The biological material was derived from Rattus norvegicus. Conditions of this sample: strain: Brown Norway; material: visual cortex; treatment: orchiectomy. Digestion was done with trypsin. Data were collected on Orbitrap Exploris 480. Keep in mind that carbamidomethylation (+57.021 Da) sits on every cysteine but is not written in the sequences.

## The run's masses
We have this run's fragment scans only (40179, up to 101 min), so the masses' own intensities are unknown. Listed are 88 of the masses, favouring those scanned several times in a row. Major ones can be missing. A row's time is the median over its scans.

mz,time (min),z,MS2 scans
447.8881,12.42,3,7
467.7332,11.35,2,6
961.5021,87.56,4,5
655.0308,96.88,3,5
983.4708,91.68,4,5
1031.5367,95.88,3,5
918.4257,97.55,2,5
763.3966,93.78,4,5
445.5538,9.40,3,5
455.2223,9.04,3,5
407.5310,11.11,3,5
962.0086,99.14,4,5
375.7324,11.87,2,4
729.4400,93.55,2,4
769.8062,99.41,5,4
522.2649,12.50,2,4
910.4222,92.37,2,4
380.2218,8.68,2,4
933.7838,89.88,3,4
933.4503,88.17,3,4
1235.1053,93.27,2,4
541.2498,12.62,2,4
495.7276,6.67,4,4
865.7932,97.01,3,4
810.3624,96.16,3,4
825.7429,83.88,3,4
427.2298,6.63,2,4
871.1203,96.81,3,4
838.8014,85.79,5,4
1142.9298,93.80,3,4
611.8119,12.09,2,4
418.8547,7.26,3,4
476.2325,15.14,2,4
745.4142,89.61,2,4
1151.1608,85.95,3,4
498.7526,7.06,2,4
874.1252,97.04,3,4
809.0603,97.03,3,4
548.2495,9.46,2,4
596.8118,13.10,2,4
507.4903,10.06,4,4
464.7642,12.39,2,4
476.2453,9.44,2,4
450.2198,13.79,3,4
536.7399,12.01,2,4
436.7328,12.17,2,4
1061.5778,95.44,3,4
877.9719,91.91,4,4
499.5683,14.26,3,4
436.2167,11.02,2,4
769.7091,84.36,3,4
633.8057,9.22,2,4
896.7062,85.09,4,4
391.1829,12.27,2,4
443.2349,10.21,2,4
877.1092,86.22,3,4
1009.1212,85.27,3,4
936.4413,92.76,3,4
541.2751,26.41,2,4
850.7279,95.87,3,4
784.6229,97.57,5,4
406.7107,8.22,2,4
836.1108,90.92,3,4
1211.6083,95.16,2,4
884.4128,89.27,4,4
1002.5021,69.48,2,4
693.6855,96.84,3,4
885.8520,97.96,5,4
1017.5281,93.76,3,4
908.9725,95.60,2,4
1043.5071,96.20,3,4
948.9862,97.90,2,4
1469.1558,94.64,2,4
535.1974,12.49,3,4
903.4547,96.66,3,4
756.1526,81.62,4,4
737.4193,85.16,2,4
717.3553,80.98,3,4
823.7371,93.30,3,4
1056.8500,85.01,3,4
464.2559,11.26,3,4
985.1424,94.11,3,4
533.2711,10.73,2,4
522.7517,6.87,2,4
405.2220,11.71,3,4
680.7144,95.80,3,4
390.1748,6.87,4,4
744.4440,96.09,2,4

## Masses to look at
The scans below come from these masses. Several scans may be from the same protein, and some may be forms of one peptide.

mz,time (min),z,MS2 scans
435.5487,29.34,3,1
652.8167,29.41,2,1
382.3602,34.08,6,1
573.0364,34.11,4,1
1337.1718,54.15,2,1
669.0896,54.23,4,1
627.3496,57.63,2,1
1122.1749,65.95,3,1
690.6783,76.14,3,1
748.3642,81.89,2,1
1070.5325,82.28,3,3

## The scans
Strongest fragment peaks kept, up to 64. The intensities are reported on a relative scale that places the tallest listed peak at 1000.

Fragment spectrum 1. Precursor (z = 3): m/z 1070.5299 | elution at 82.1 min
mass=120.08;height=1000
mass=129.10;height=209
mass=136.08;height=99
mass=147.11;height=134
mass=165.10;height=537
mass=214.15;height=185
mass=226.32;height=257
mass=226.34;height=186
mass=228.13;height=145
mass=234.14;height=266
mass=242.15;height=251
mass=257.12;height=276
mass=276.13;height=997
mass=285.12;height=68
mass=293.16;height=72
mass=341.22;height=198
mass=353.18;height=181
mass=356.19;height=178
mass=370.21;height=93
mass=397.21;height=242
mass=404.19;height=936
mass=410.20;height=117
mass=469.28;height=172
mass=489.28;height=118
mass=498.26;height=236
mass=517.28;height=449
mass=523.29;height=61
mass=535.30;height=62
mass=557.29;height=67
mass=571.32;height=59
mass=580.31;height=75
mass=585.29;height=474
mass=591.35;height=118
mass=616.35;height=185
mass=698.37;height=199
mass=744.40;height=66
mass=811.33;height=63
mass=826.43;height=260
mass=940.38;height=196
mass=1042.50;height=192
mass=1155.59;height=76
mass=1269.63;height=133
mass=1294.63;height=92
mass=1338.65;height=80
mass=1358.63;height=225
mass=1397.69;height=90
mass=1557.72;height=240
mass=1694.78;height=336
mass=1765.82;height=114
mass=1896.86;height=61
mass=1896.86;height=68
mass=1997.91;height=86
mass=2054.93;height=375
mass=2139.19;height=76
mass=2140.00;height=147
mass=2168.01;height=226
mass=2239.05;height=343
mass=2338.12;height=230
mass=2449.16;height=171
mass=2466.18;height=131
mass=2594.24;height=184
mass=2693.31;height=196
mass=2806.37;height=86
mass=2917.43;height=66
Matched peaks:
y1 +K	147.11
y2 +S	234.14
y3 +Y	397.21
y4 +T	498.26
y5 +S	585.29
y6 +L	698.37
y7 +Q	826.43
y9 +TD	1042.50
y10 +L	1155.59
y11 +N	1269.63
y12 +Q	1397.69
y13 +C	1557.72
y14 +H	1694.78
y15 +A	1765.82
y16 +M	1896.86
y17 +T	1997.91
y18 +G	2054.93
y19 +L	2168.01
y20 +A	2239.05
y21 +V	2338.12
y22 +Q	2466.18
y23 +Q	2594.24
y24 +V	2693.31
y25 +L	2806.37
b2 +FQ	276.13
b3 +Q	404.19
b4 +L	517.28
b5 +V	616.35
b6 +Q	744.40
y1-H2O	129.10
y22-NH3	2449.16
y24-NH3++	1338.65
y26-NH3	2917.43
a4	489.28
internal-QL-CO	214.15
internal-VQ	228.13
internal-QL	242.15
internal-QQ	257.12
internal-QLV	341.22
internal-VQQ	356.19
internal-QQL	370.21
internal-QQLV	469.28
imm F	120.08
imm Y	136.08
Potential peptides: {"FQQLVQQVALGTMAHCQNLTDQLSTYSK": "almost certain"}
Protein: Elongation factor Ts, mitochondrial (Tsfm, Q9QYU2)

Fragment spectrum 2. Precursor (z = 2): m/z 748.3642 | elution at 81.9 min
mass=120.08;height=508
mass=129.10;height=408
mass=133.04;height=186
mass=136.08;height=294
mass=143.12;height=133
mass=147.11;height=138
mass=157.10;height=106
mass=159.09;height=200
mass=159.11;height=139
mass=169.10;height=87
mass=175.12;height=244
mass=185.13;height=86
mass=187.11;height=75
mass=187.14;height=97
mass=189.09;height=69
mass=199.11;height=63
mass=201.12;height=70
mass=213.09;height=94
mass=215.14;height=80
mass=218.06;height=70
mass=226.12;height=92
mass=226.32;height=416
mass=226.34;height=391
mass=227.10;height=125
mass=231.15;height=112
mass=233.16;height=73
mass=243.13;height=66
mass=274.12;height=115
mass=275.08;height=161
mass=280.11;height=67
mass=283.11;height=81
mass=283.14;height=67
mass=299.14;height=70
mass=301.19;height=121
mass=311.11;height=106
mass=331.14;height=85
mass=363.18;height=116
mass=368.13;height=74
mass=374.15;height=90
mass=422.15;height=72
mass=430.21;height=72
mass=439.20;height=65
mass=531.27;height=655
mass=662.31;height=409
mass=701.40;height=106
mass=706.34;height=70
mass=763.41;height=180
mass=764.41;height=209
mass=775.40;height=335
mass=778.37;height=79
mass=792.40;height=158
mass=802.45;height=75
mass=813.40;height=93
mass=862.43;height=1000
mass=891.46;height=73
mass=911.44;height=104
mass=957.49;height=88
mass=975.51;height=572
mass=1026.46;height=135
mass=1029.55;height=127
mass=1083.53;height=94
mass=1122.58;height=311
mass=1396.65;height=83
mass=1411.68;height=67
Matched peaks:
y1 +R	175.12
y4 +PQM	531.27
y5 +M	662.31
y6 +L	775.40
y7 +S	862.43
y8 +L	975.51
y9 +F	1122.58
y12 +GGC	1396.65
b2 +VG	157.10
b4 +GC	374.15
a2	129.10
internal-LS	201.12
internal-GC	218.06
internal-PQ	226.12
internal-GGC	275.08
internal-GGCF	422.15
imm F	120.08
imm C(cam)	133.04
Potential peptides: {"VGGCFLSLMPQMR": "almost certain"}
Protein: Rho guanine nucleotide exchange factor 7 (Arhgef7, O55043)

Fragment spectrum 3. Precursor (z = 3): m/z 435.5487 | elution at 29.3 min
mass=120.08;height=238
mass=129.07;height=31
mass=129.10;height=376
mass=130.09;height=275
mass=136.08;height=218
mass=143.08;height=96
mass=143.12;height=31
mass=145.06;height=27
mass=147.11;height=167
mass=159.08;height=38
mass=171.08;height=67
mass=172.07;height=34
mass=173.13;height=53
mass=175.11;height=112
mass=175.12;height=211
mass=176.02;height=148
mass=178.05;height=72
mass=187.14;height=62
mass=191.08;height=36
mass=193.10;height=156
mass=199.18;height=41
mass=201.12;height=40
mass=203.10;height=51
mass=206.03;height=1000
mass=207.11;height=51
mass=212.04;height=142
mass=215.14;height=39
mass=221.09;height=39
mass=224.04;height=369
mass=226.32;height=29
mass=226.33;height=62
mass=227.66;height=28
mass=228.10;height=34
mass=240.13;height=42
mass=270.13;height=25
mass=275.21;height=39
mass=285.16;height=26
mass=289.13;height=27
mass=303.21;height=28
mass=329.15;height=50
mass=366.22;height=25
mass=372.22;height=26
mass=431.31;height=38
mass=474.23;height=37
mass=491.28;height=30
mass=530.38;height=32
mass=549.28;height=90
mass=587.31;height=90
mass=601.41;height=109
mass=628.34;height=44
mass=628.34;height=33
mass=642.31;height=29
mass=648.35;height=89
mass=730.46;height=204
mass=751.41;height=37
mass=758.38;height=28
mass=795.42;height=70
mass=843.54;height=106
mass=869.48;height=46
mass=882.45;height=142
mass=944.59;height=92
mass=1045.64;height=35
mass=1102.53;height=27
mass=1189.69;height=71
Matched peaks:
y1 +K	147.11
y2 +K	275.21
y4 +NC	549.28
y5 +V	648.35
y6 +F	795.42
y7 +S	882.45
y9 +GY	1102.53
b2 +TT	203.10
y1-H2O	129.10
y1-NH3	130.09
a2	175.11
imm F	120.08
imm Y	136.08
Potential peptides: {"TTGYSFVNCKK": "almost certain"}
Protein: Elongation factor Ts, mitochondrial (Tsfm, Q9QYU2)

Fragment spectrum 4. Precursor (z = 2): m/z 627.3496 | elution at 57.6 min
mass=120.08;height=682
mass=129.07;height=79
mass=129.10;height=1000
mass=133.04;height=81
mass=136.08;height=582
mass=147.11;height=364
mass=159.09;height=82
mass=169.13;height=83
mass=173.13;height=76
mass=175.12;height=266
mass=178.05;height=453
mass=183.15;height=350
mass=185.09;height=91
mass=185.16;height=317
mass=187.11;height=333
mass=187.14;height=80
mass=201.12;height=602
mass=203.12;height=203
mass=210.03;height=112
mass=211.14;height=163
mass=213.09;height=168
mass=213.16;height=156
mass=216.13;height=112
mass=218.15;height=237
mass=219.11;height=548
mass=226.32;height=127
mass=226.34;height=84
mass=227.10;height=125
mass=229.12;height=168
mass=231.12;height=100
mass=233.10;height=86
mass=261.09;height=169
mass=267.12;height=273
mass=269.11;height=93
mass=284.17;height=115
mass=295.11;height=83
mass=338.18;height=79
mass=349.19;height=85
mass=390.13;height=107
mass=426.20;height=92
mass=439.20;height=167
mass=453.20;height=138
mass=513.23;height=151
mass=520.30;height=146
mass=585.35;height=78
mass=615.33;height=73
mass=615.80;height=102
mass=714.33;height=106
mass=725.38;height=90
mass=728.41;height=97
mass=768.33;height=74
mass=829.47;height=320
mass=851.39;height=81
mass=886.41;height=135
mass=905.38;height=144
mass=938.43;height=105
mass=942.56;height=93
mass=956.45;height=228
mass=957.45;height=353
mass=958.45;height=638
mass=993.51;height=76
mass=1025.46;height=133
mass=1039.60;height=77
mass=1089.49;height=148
Matched peaks:
y1 +K	147.11
y2 +H	284.17
y5 +TMV	615.33
y6 +L	728.41
y7 +T	829.47
y8 +L	942.56
y9 +P	1039.60
y9++	520.30
y1-H2O	129.10
a2	187.11
Potential peptides: {"DVPLTLTMVHK": "highly likely"}
Protein: Corticosteroid-binding globulin (Serpina6, P31211)

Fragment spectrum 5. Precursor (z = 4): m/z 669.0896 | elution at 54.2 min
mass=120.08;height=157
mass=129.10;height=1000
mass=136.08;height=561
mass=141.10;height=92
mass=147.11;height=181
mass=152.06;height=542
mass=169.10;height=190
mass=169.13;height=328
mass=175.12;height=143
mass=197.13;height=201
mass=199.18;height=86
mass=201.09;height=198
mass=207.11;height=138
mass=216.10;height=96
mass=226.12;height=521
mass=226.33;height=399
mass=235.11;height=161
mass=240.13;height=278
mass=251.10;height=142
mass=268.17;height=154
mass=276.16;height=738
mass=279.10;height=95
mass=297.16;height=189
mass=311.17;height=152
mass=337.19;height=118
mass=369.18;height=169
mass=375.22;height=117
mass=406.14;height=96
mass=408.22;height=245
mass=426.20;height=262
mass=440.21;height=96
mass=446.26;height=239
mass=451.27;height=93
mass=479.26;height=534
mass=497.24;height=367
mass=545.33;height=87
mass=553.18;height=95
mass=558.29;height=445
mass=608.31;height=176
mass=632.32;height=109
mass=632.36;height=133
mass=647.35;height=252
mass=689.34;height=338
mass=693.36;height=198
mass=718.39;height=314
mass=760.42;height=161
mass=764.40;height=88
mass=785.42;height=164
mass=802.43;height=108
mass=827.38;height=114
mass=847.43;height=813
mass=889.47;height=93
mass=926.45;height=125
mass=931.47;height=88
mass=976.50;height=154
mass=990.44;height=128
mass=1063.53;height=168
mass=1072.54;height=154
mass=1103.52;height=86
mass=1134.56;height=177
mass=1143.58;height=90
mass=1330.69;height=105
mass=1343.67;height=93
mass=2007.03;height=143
Matched peaks:
y2 +KE	276.16
y3 +V	375.22
y4 +A	446.26
y5 +V	545.33
y6 +S	632.36
y7 +Q	760.42
y8 +E	889.47
y9 +S	976.50
y10 +S	1063.53
y11 +A	1134.56
y13 +PV	1330.69
b2 +AP	169.10
b3 +A	240.13
b4 +P	337.19
b5 +A	408.22
b6 +A	479.26
b8 +PA	647.35
b9 +A	718.39
b10 +E	847.43
b12 +PQ	1072.54
b13 +A	1143.58
b15 +EA	1343.67
a2	141.10
a6	451.27
internal-APV	268.17
internal-PQA	297.16
internal-APAA	311.17
internal-PAAE	369.18
internal-AEPQ	426.20
internal-PQAEA	497.24
Potential peptides: {"APAPAAPAAEPQAEAPVASSEQSVAVKE": "almost certain"}
Protein: Brain acid soluble protein 1 (Basp1, Q05175)
Probable co-eluting peptide: DYEEIGPSICR, charge 2, m/z 669.80; its peaks: y1 175.12, b2 279.10, y5 632.32, y6 689.34, y7 802.43, y8 931.47

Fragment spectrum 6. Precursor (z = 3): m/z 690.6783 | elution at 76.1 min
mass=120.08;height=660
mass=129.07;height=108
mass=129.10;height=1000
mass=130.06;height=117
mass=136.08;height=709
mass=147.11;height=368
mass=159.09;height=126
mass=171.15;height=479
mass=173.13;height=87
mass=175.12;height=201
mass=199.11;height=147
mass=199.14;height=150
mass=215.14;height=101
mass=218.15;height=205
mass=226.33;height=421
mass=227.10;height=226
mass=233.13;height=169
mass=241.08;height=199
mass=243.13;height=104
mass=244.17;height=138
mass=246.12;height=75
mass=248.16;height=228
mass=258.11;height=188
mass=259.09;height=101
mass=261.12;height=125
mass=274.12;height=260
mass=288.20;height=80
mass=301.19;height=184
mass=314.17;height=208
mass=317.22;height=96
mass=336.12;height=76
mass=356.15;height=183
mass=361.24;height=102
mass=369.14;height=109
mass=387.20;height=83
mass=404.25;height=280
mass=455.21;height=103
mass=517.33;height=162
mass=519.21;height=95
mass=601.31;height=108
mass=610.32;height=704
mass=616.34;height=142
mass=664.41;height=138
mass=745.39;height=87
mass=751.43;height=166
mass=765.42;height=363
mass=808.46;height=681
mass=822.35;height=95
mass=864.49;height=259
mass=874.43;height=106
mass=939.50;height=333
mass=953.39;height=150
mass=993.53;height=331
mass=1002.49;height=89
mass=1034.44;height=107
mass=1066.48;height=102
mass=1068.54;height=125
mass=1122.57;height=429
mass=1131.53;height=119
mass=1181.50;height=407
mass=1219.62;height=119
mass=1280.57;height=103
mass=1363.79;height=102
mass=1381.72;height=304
Matched peaks:
y1 +K	147.11
y2 +A	218.15
y3 +V	317.22
y4 +S	404.25
y5 +L	517.33
y6 +F	664.41
y7 +S	751.43
y8 +G	808.46
y9 +M	939.50
y10 +E	1068.54
b5	616.34
b6 +E	745.39
b7 +E	874.43
b8 +Q	1002.49
b9 +E	1131.53
y1-H2O	129.10
internal-SWI	387.20
imm F	120.08
Potential peptides: {"TKSWIEEQEMGSFLSVAK": "almost certain"}
Protein: Cytosol aminopeptidase (Lap3, Q68FS4)

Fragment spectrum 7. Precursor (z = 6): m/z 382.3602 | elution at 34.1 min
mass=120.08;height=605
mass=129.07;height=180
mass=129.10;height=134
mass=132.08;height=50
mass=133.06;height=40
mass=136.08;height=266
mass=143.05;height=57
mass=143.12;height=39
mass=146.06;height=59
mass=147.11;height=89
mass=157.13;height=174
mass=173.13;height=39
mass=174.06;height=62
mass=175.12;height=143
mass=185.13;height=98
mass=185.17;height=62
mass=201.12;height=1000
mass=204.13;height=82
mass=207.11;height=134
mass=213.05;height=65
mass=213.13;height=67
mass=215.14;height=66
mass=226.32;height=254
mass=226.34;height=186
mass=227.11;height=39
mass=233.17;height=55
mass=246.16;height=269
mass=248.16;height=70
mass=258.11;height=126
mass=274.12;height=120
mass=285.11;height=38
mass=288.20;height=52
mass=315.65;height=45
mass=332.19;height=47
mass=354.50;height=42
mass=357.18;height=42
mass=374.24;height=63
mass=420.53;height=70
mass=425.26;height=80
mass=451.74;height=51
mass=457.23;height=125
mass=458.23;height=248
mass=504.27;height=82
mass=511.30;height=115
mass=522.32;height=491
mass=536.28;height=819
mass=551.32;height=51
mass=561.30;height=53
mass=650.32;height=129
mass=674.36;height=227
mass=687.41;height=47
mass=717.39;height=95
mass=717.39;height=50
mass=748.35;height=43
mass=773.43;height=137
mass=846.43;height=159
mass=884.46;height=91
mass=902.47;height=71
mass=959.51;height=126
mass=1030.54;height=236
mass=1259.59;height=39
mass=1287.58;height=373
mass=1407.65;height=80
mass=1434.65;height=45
Matched peaks:
y1 +R	175.12
y2 +L	288.20
y3 +H	425.26
y3++	213.13
y4 +P	522.32
b8+++	354.50
b10 +PE	1287.58
b11 +F	1434.65
b2-NH3	227.11
a10	1259.59
imm F	120.08
imm Y	136.08
Potential peptides: {"SRHEEHERPEFVAYPHLR": "highly likely"}
Protein: Cytochrome c oxidase subunit 6A1, mitochondrial (Cox6a1, P10818)
Probable co-eluting peptide: IGAEVYHNLK, charge 3, m/z 381.88; its peaks: y1 147.11, y3 374.24, y4 511.30, y5 674.36, y6 773.43, y7 902.47

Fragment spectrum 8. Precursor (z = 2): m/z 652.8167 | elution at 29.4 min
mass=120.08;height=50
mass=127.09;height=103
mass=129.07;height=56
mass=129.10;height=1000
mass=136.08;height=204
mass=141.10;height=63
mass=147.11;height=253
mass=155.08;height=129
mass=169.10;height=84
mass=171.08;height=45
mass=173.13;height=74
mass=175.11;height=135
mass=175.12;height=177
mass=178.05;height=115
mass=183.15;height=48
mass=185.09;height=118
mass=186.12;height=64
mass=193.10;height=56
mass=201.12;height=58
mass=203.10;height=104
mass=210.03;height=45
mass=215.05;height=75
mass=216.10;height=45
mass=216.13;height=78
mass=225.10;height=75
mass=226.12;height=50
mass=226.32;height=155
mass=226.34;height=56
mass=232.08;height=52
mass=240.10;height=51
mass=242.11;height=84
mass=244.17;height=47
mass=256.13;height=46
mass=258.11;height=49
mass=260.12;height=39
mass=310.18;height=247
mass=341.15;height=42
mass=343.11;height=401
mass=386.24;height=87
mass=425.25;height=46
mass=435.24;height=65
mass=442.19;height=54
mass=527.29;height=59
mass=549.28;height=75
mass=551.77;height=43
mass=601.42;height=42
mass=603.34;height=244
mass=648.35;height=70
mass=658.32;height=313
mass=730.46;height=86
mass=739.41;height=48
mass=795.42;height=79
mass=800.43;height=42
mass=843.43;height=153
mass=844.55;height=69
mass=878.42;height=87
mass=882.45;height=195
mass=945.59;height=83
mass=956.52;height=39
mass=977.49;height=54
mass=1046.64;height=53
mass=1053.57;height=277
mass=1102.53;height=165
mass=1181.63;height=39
Same neutral mass as scan 3, at another charge and at about the same time. Shared peaks include that scan's b2, y1, y4, y5, y6, y7 and y9.
Matched peaks:
y1 +K	147.11
y3 +CK	435.24
y4 +N	549.28
y5 +V	648.35
y6 +F	795.42
y7 +S	882.45
y9 +GY	1102.53
y9++	551.77
b2 +TT	203.10
b3 +G	260.12
y1-H2O	129.10
b2-H2O	185.09
b3-H2O	242.11
a2	175.11
imm F	120.08
imm Y	136.08
Potential peptides: {"TTGYSFVNCKK": "almost certain"}
Protein: Elongation factor Ts, mitochondrial (Tsfm, Q9QYU2)

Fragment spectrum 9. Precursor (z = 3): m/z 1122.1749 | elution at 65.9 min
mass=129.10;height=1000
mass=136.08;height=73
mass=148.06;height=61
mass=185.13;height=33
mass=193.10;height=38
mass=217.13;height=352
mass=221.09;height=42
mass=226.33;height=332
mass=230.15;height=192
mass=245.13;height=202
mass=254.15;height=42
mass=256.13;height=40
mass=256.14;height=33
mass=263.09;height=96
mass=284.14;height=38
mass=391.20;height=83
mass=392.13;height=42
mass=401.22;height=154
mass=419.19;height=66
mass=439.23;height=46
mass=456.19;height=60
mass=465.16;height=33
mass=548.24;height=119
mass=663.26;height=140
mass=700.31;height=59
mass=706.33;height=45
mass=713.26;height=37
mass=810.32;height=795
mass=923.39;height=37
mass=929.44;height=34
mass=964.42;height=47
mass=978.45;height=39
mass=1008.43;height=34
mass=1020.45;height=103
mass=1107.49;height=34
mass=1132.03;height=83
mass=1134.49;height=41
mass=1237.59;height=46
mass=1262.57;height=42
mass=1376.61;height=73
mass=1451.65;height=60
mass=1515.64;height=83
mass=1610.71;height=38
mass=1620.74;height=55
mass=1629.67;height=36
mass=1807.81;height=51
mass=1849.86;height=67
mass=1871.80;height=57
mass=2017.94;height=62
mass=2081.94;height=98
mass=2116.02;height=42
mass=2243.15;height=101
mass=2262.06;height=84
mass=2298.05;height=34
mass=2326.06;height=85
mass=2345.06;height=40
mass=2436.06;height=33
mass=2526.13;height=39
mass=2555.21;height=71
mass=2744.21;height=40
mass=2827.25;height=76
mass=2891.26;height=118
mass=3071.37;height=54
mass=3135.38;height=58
Matched peaks:
y1 +E	148.06
y2 +D	263.09
y3 +E	392.13
y6 +TGY	713.26
y7 +P	810.32
y8 +L	923.39
y9 +P	1020.45
y10 +N	1134.49
y13 +PHM[+15.9949]	1515.64
y14 +N	1629.67
y21	2436.06
y25	2891.26
y27 +PF	3135.38
b2 +TK	230.15
b8	929.44
b11 +GNH	1237.59
b16	1849.86
b20	2345.06
b22 +PL	2555.21
y13-CH4SO	1451.65
y25-CH4SO	2827.25
y27-CH4SO	3071.37
b19-NH3++	1107.49
internal-PTG	256.13
internal-PTGY	419.19
internal-PWGD	456.19
internal-GYED	465.16
internal-PTGYE	548.24
internal-PTGYED	663.26
internal-PFPWGD	700.31
internal-PHM[+15.9949]NPL	706.33
imm Y	136.08
Potential peptides: {"TKPFPWGDGNHTLFHNPHM[+15.9949]NPLPTGYEDE": "almost certain"}
Protein: Cytochrome c oxidase subunit 6A1, mitochondrial (Cox6a1, P10818)

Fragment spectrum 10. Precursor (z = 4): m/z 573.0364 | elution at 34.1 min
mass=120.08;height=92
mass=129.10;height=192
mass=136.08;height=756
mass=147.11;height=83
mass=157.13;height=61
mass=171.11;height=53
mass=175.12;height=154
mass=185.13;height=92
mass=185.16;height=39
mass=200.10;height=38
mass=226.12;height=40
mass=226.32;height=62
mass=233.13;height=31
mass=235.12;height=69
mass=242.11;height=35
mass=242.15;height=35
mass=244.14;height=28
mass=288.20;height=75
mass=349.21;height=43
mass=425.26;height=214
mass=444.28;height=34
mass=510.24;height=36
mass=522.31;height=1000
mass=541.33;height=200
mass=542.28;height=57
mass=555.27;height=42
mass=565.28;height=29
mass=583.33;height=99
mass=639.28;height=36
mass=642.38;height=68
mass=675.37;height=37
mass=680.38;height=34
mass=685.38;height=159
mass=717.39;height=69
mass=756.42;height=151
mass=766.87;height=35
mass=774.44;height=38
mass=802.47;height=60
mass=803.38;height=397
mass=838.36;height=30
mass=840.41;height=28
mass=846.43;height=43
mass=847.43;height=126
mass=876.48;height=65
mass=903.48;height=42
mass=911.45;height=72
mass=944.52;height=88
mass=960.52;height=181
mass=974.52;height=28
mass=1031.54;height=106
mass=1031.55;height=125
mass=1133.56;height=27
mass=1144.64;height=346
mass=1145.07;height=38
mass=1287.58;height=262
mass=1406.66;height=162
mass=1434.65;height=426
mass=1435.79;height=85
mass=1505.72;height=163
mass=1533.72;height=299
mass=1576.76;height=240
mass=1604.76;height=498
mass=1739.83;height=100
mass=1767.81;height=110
Same neutral mass as scan 7, in a different charge state and at about the same time. Recurring here: scan 7's b10, b11, y1, y2, y3 and y4.
Matched peaks:
y1 +R	175.12
y2 +L	288.20
y3 +H	425.26
y4 +P	522.31
y5 +Y	685.38
y6 +A	756.42
b2 +SR	244.14
b4 +HE	510.24
b5 +E	639.28
b10	1287.58
b11 +F	1434.65
b12 +V	1533.72
b13 +A	1604.76
b14 +Y	1767.81
a11	1406.66
a12	1505.72
a13	1576.76
a14	1739.83
precursor++	1145.07
internal-VA	171.11
internal-PH	235.12
imm F	120.08
imm Y	136.08
Potential peptides: {"SRHEEHERPEFVAYPHLR": "almost certain"}
Protein: Cytochrome c oxidase subunit 6A1, mitochondrial (Cox6a1, P10818)
Probable co-eluting peptide: SKRPNPCAYTPPSLK, charge 3, m/z 572.63; its peaks: y1 147.11, y4 444.28, y5 541.33, b5 583.33, y6 642.38, b6 680.38, b7 840.41, y8 876.48, b8 911.45, y10 1133.56

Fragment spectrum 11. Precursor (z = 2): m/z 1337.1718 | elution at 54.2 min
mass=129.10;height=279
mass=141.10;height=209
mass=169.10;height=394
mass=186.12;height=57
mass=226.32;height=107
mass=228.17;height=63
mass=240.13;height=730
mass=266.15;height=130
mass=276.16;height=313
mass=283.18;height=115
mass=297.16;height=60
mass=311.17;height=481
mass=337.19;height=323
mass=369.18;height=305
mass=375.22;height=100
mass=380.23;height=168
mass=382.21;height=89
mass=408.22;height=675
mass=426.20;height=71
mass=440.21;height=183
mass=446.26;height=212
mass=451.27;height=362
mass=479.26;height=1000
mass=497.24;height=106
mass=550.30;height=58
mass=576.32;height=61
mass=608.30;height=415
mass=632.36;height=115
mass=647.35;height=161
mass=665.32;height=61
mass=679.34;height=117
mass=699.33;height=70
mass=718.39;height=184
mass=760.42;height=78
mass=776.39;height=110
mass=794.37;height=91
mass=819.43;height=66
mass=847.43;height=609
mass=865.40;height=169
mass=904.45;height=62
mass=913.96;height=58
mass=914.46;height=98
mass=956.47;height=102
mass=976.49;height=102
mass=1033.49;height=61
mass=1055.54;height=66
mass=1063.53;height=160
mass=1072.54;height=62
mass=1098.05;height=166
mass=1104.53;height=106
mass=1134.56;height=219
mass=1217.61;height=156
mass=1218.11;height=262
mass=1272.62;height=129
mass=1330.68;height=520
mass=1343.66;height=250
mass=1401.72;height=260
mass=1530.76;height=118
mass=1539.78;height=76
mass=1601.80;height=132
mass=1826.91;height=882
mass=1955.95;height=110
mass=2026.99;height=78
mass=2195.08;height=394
Same neutral mass as scan 5, in a different charge state and at about the same time. Recurring here: that scan's y3, y4, y6, y7, y9, y10, y11 and y13.
Matched peaks:
y2 +KE	276.16
y3 +V	375.22
y4 +A	446.26
y6 +SV	632.36
y7 +Q	760.42
y9 +SE	976.49
y10 +S	1063.53
y11 +A	1134.56
y13 +PV	1330.68
y14 +A	1401.72
y15 +E	1530.76
y16 +A	1601.80
y18 +PQ	1826.91
y18++	913.96
y19 +E	1955.95
y20 +A	2026.99
y22 +PA	2195.08
y22++	1098.05
y25++ +PAA	1217.61
b2 +AP	169.10
b3 +A	240.13
b4 +P	337.19
b5 +A	408.22
b6 +A	479.26
b7 +P	576.32
b8 +A	647.35
b9 +A	718.39
b10 +E	847.43
b12 +PQ	1072.54
b14 +AE	1272.62
b15 +A	1343.66
b17 +PV	1539.78
a2	141.10
a5	380.23
a6	451.27
a10	819.43
internal-VK	228.17
internal-PAP	266.15
internal-PQA	297.16
internal-APAA	311.17
internal-PAAE	369.18
internal-AEPQ	426.20
internal-PQAEA	497.24
y18++ M+1	914.46
y25++ M+1	1218.11
Potential peptides: {"APAPAAPAAEPQAEAPVASSEQSVAVKE": "almost certain"}
Protein: Brain acid soluble protein 1 (Basp1, Q05175)

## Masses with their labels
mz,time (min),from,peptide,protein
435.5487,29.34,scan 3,TTGYSFVNCKK,Tsfm
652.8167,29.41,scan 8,TTGYSFVNCKK,Tsfm
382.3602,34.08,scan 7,SRHEEHERPEFVAYPHLR,Cox6a1
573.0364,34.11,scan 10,SRHEEHERPEFVAYPHLR,Cox6a1
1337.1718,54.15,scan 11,APAPAAPAAEPQAEAPVASSEQSVAVKE,Basp1
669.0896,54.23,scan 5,APAPAAPAAEPQAEAPVASSEQSVAVKE,Basp1
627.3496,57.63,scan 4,DVPLTLTMVHK,Serpina6
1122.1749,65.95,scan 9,TKPFPWGDGNHTLFHNPHM[+15.9949]NPLPTGYEDE,Cox6a1
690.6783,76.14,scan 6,TKSWIEEQEMGSFLSVAK,Lap3
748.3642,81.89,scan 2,VGGCFLSLMPQMR,Arhgef7
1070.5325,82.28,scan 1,FQQLVQQVALGTMAHCQNLTDQLSTYSK,Tsfm

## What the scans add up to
- Scans 1, 3 and 8: 2 peptides of Elongation factor Ts, mitochondrial (Tsfm, Q9QYU2). These scans cover residues 55-65 and 133-160 of its 324 residues.
- Scans 7, 9 and 10: 2 peptides of Cytochrome c oxidase subunit 6A1, mitochondrial (Cox6a1, P10818). These scans cover residues 63-80 and 83-111 of its 111 residues.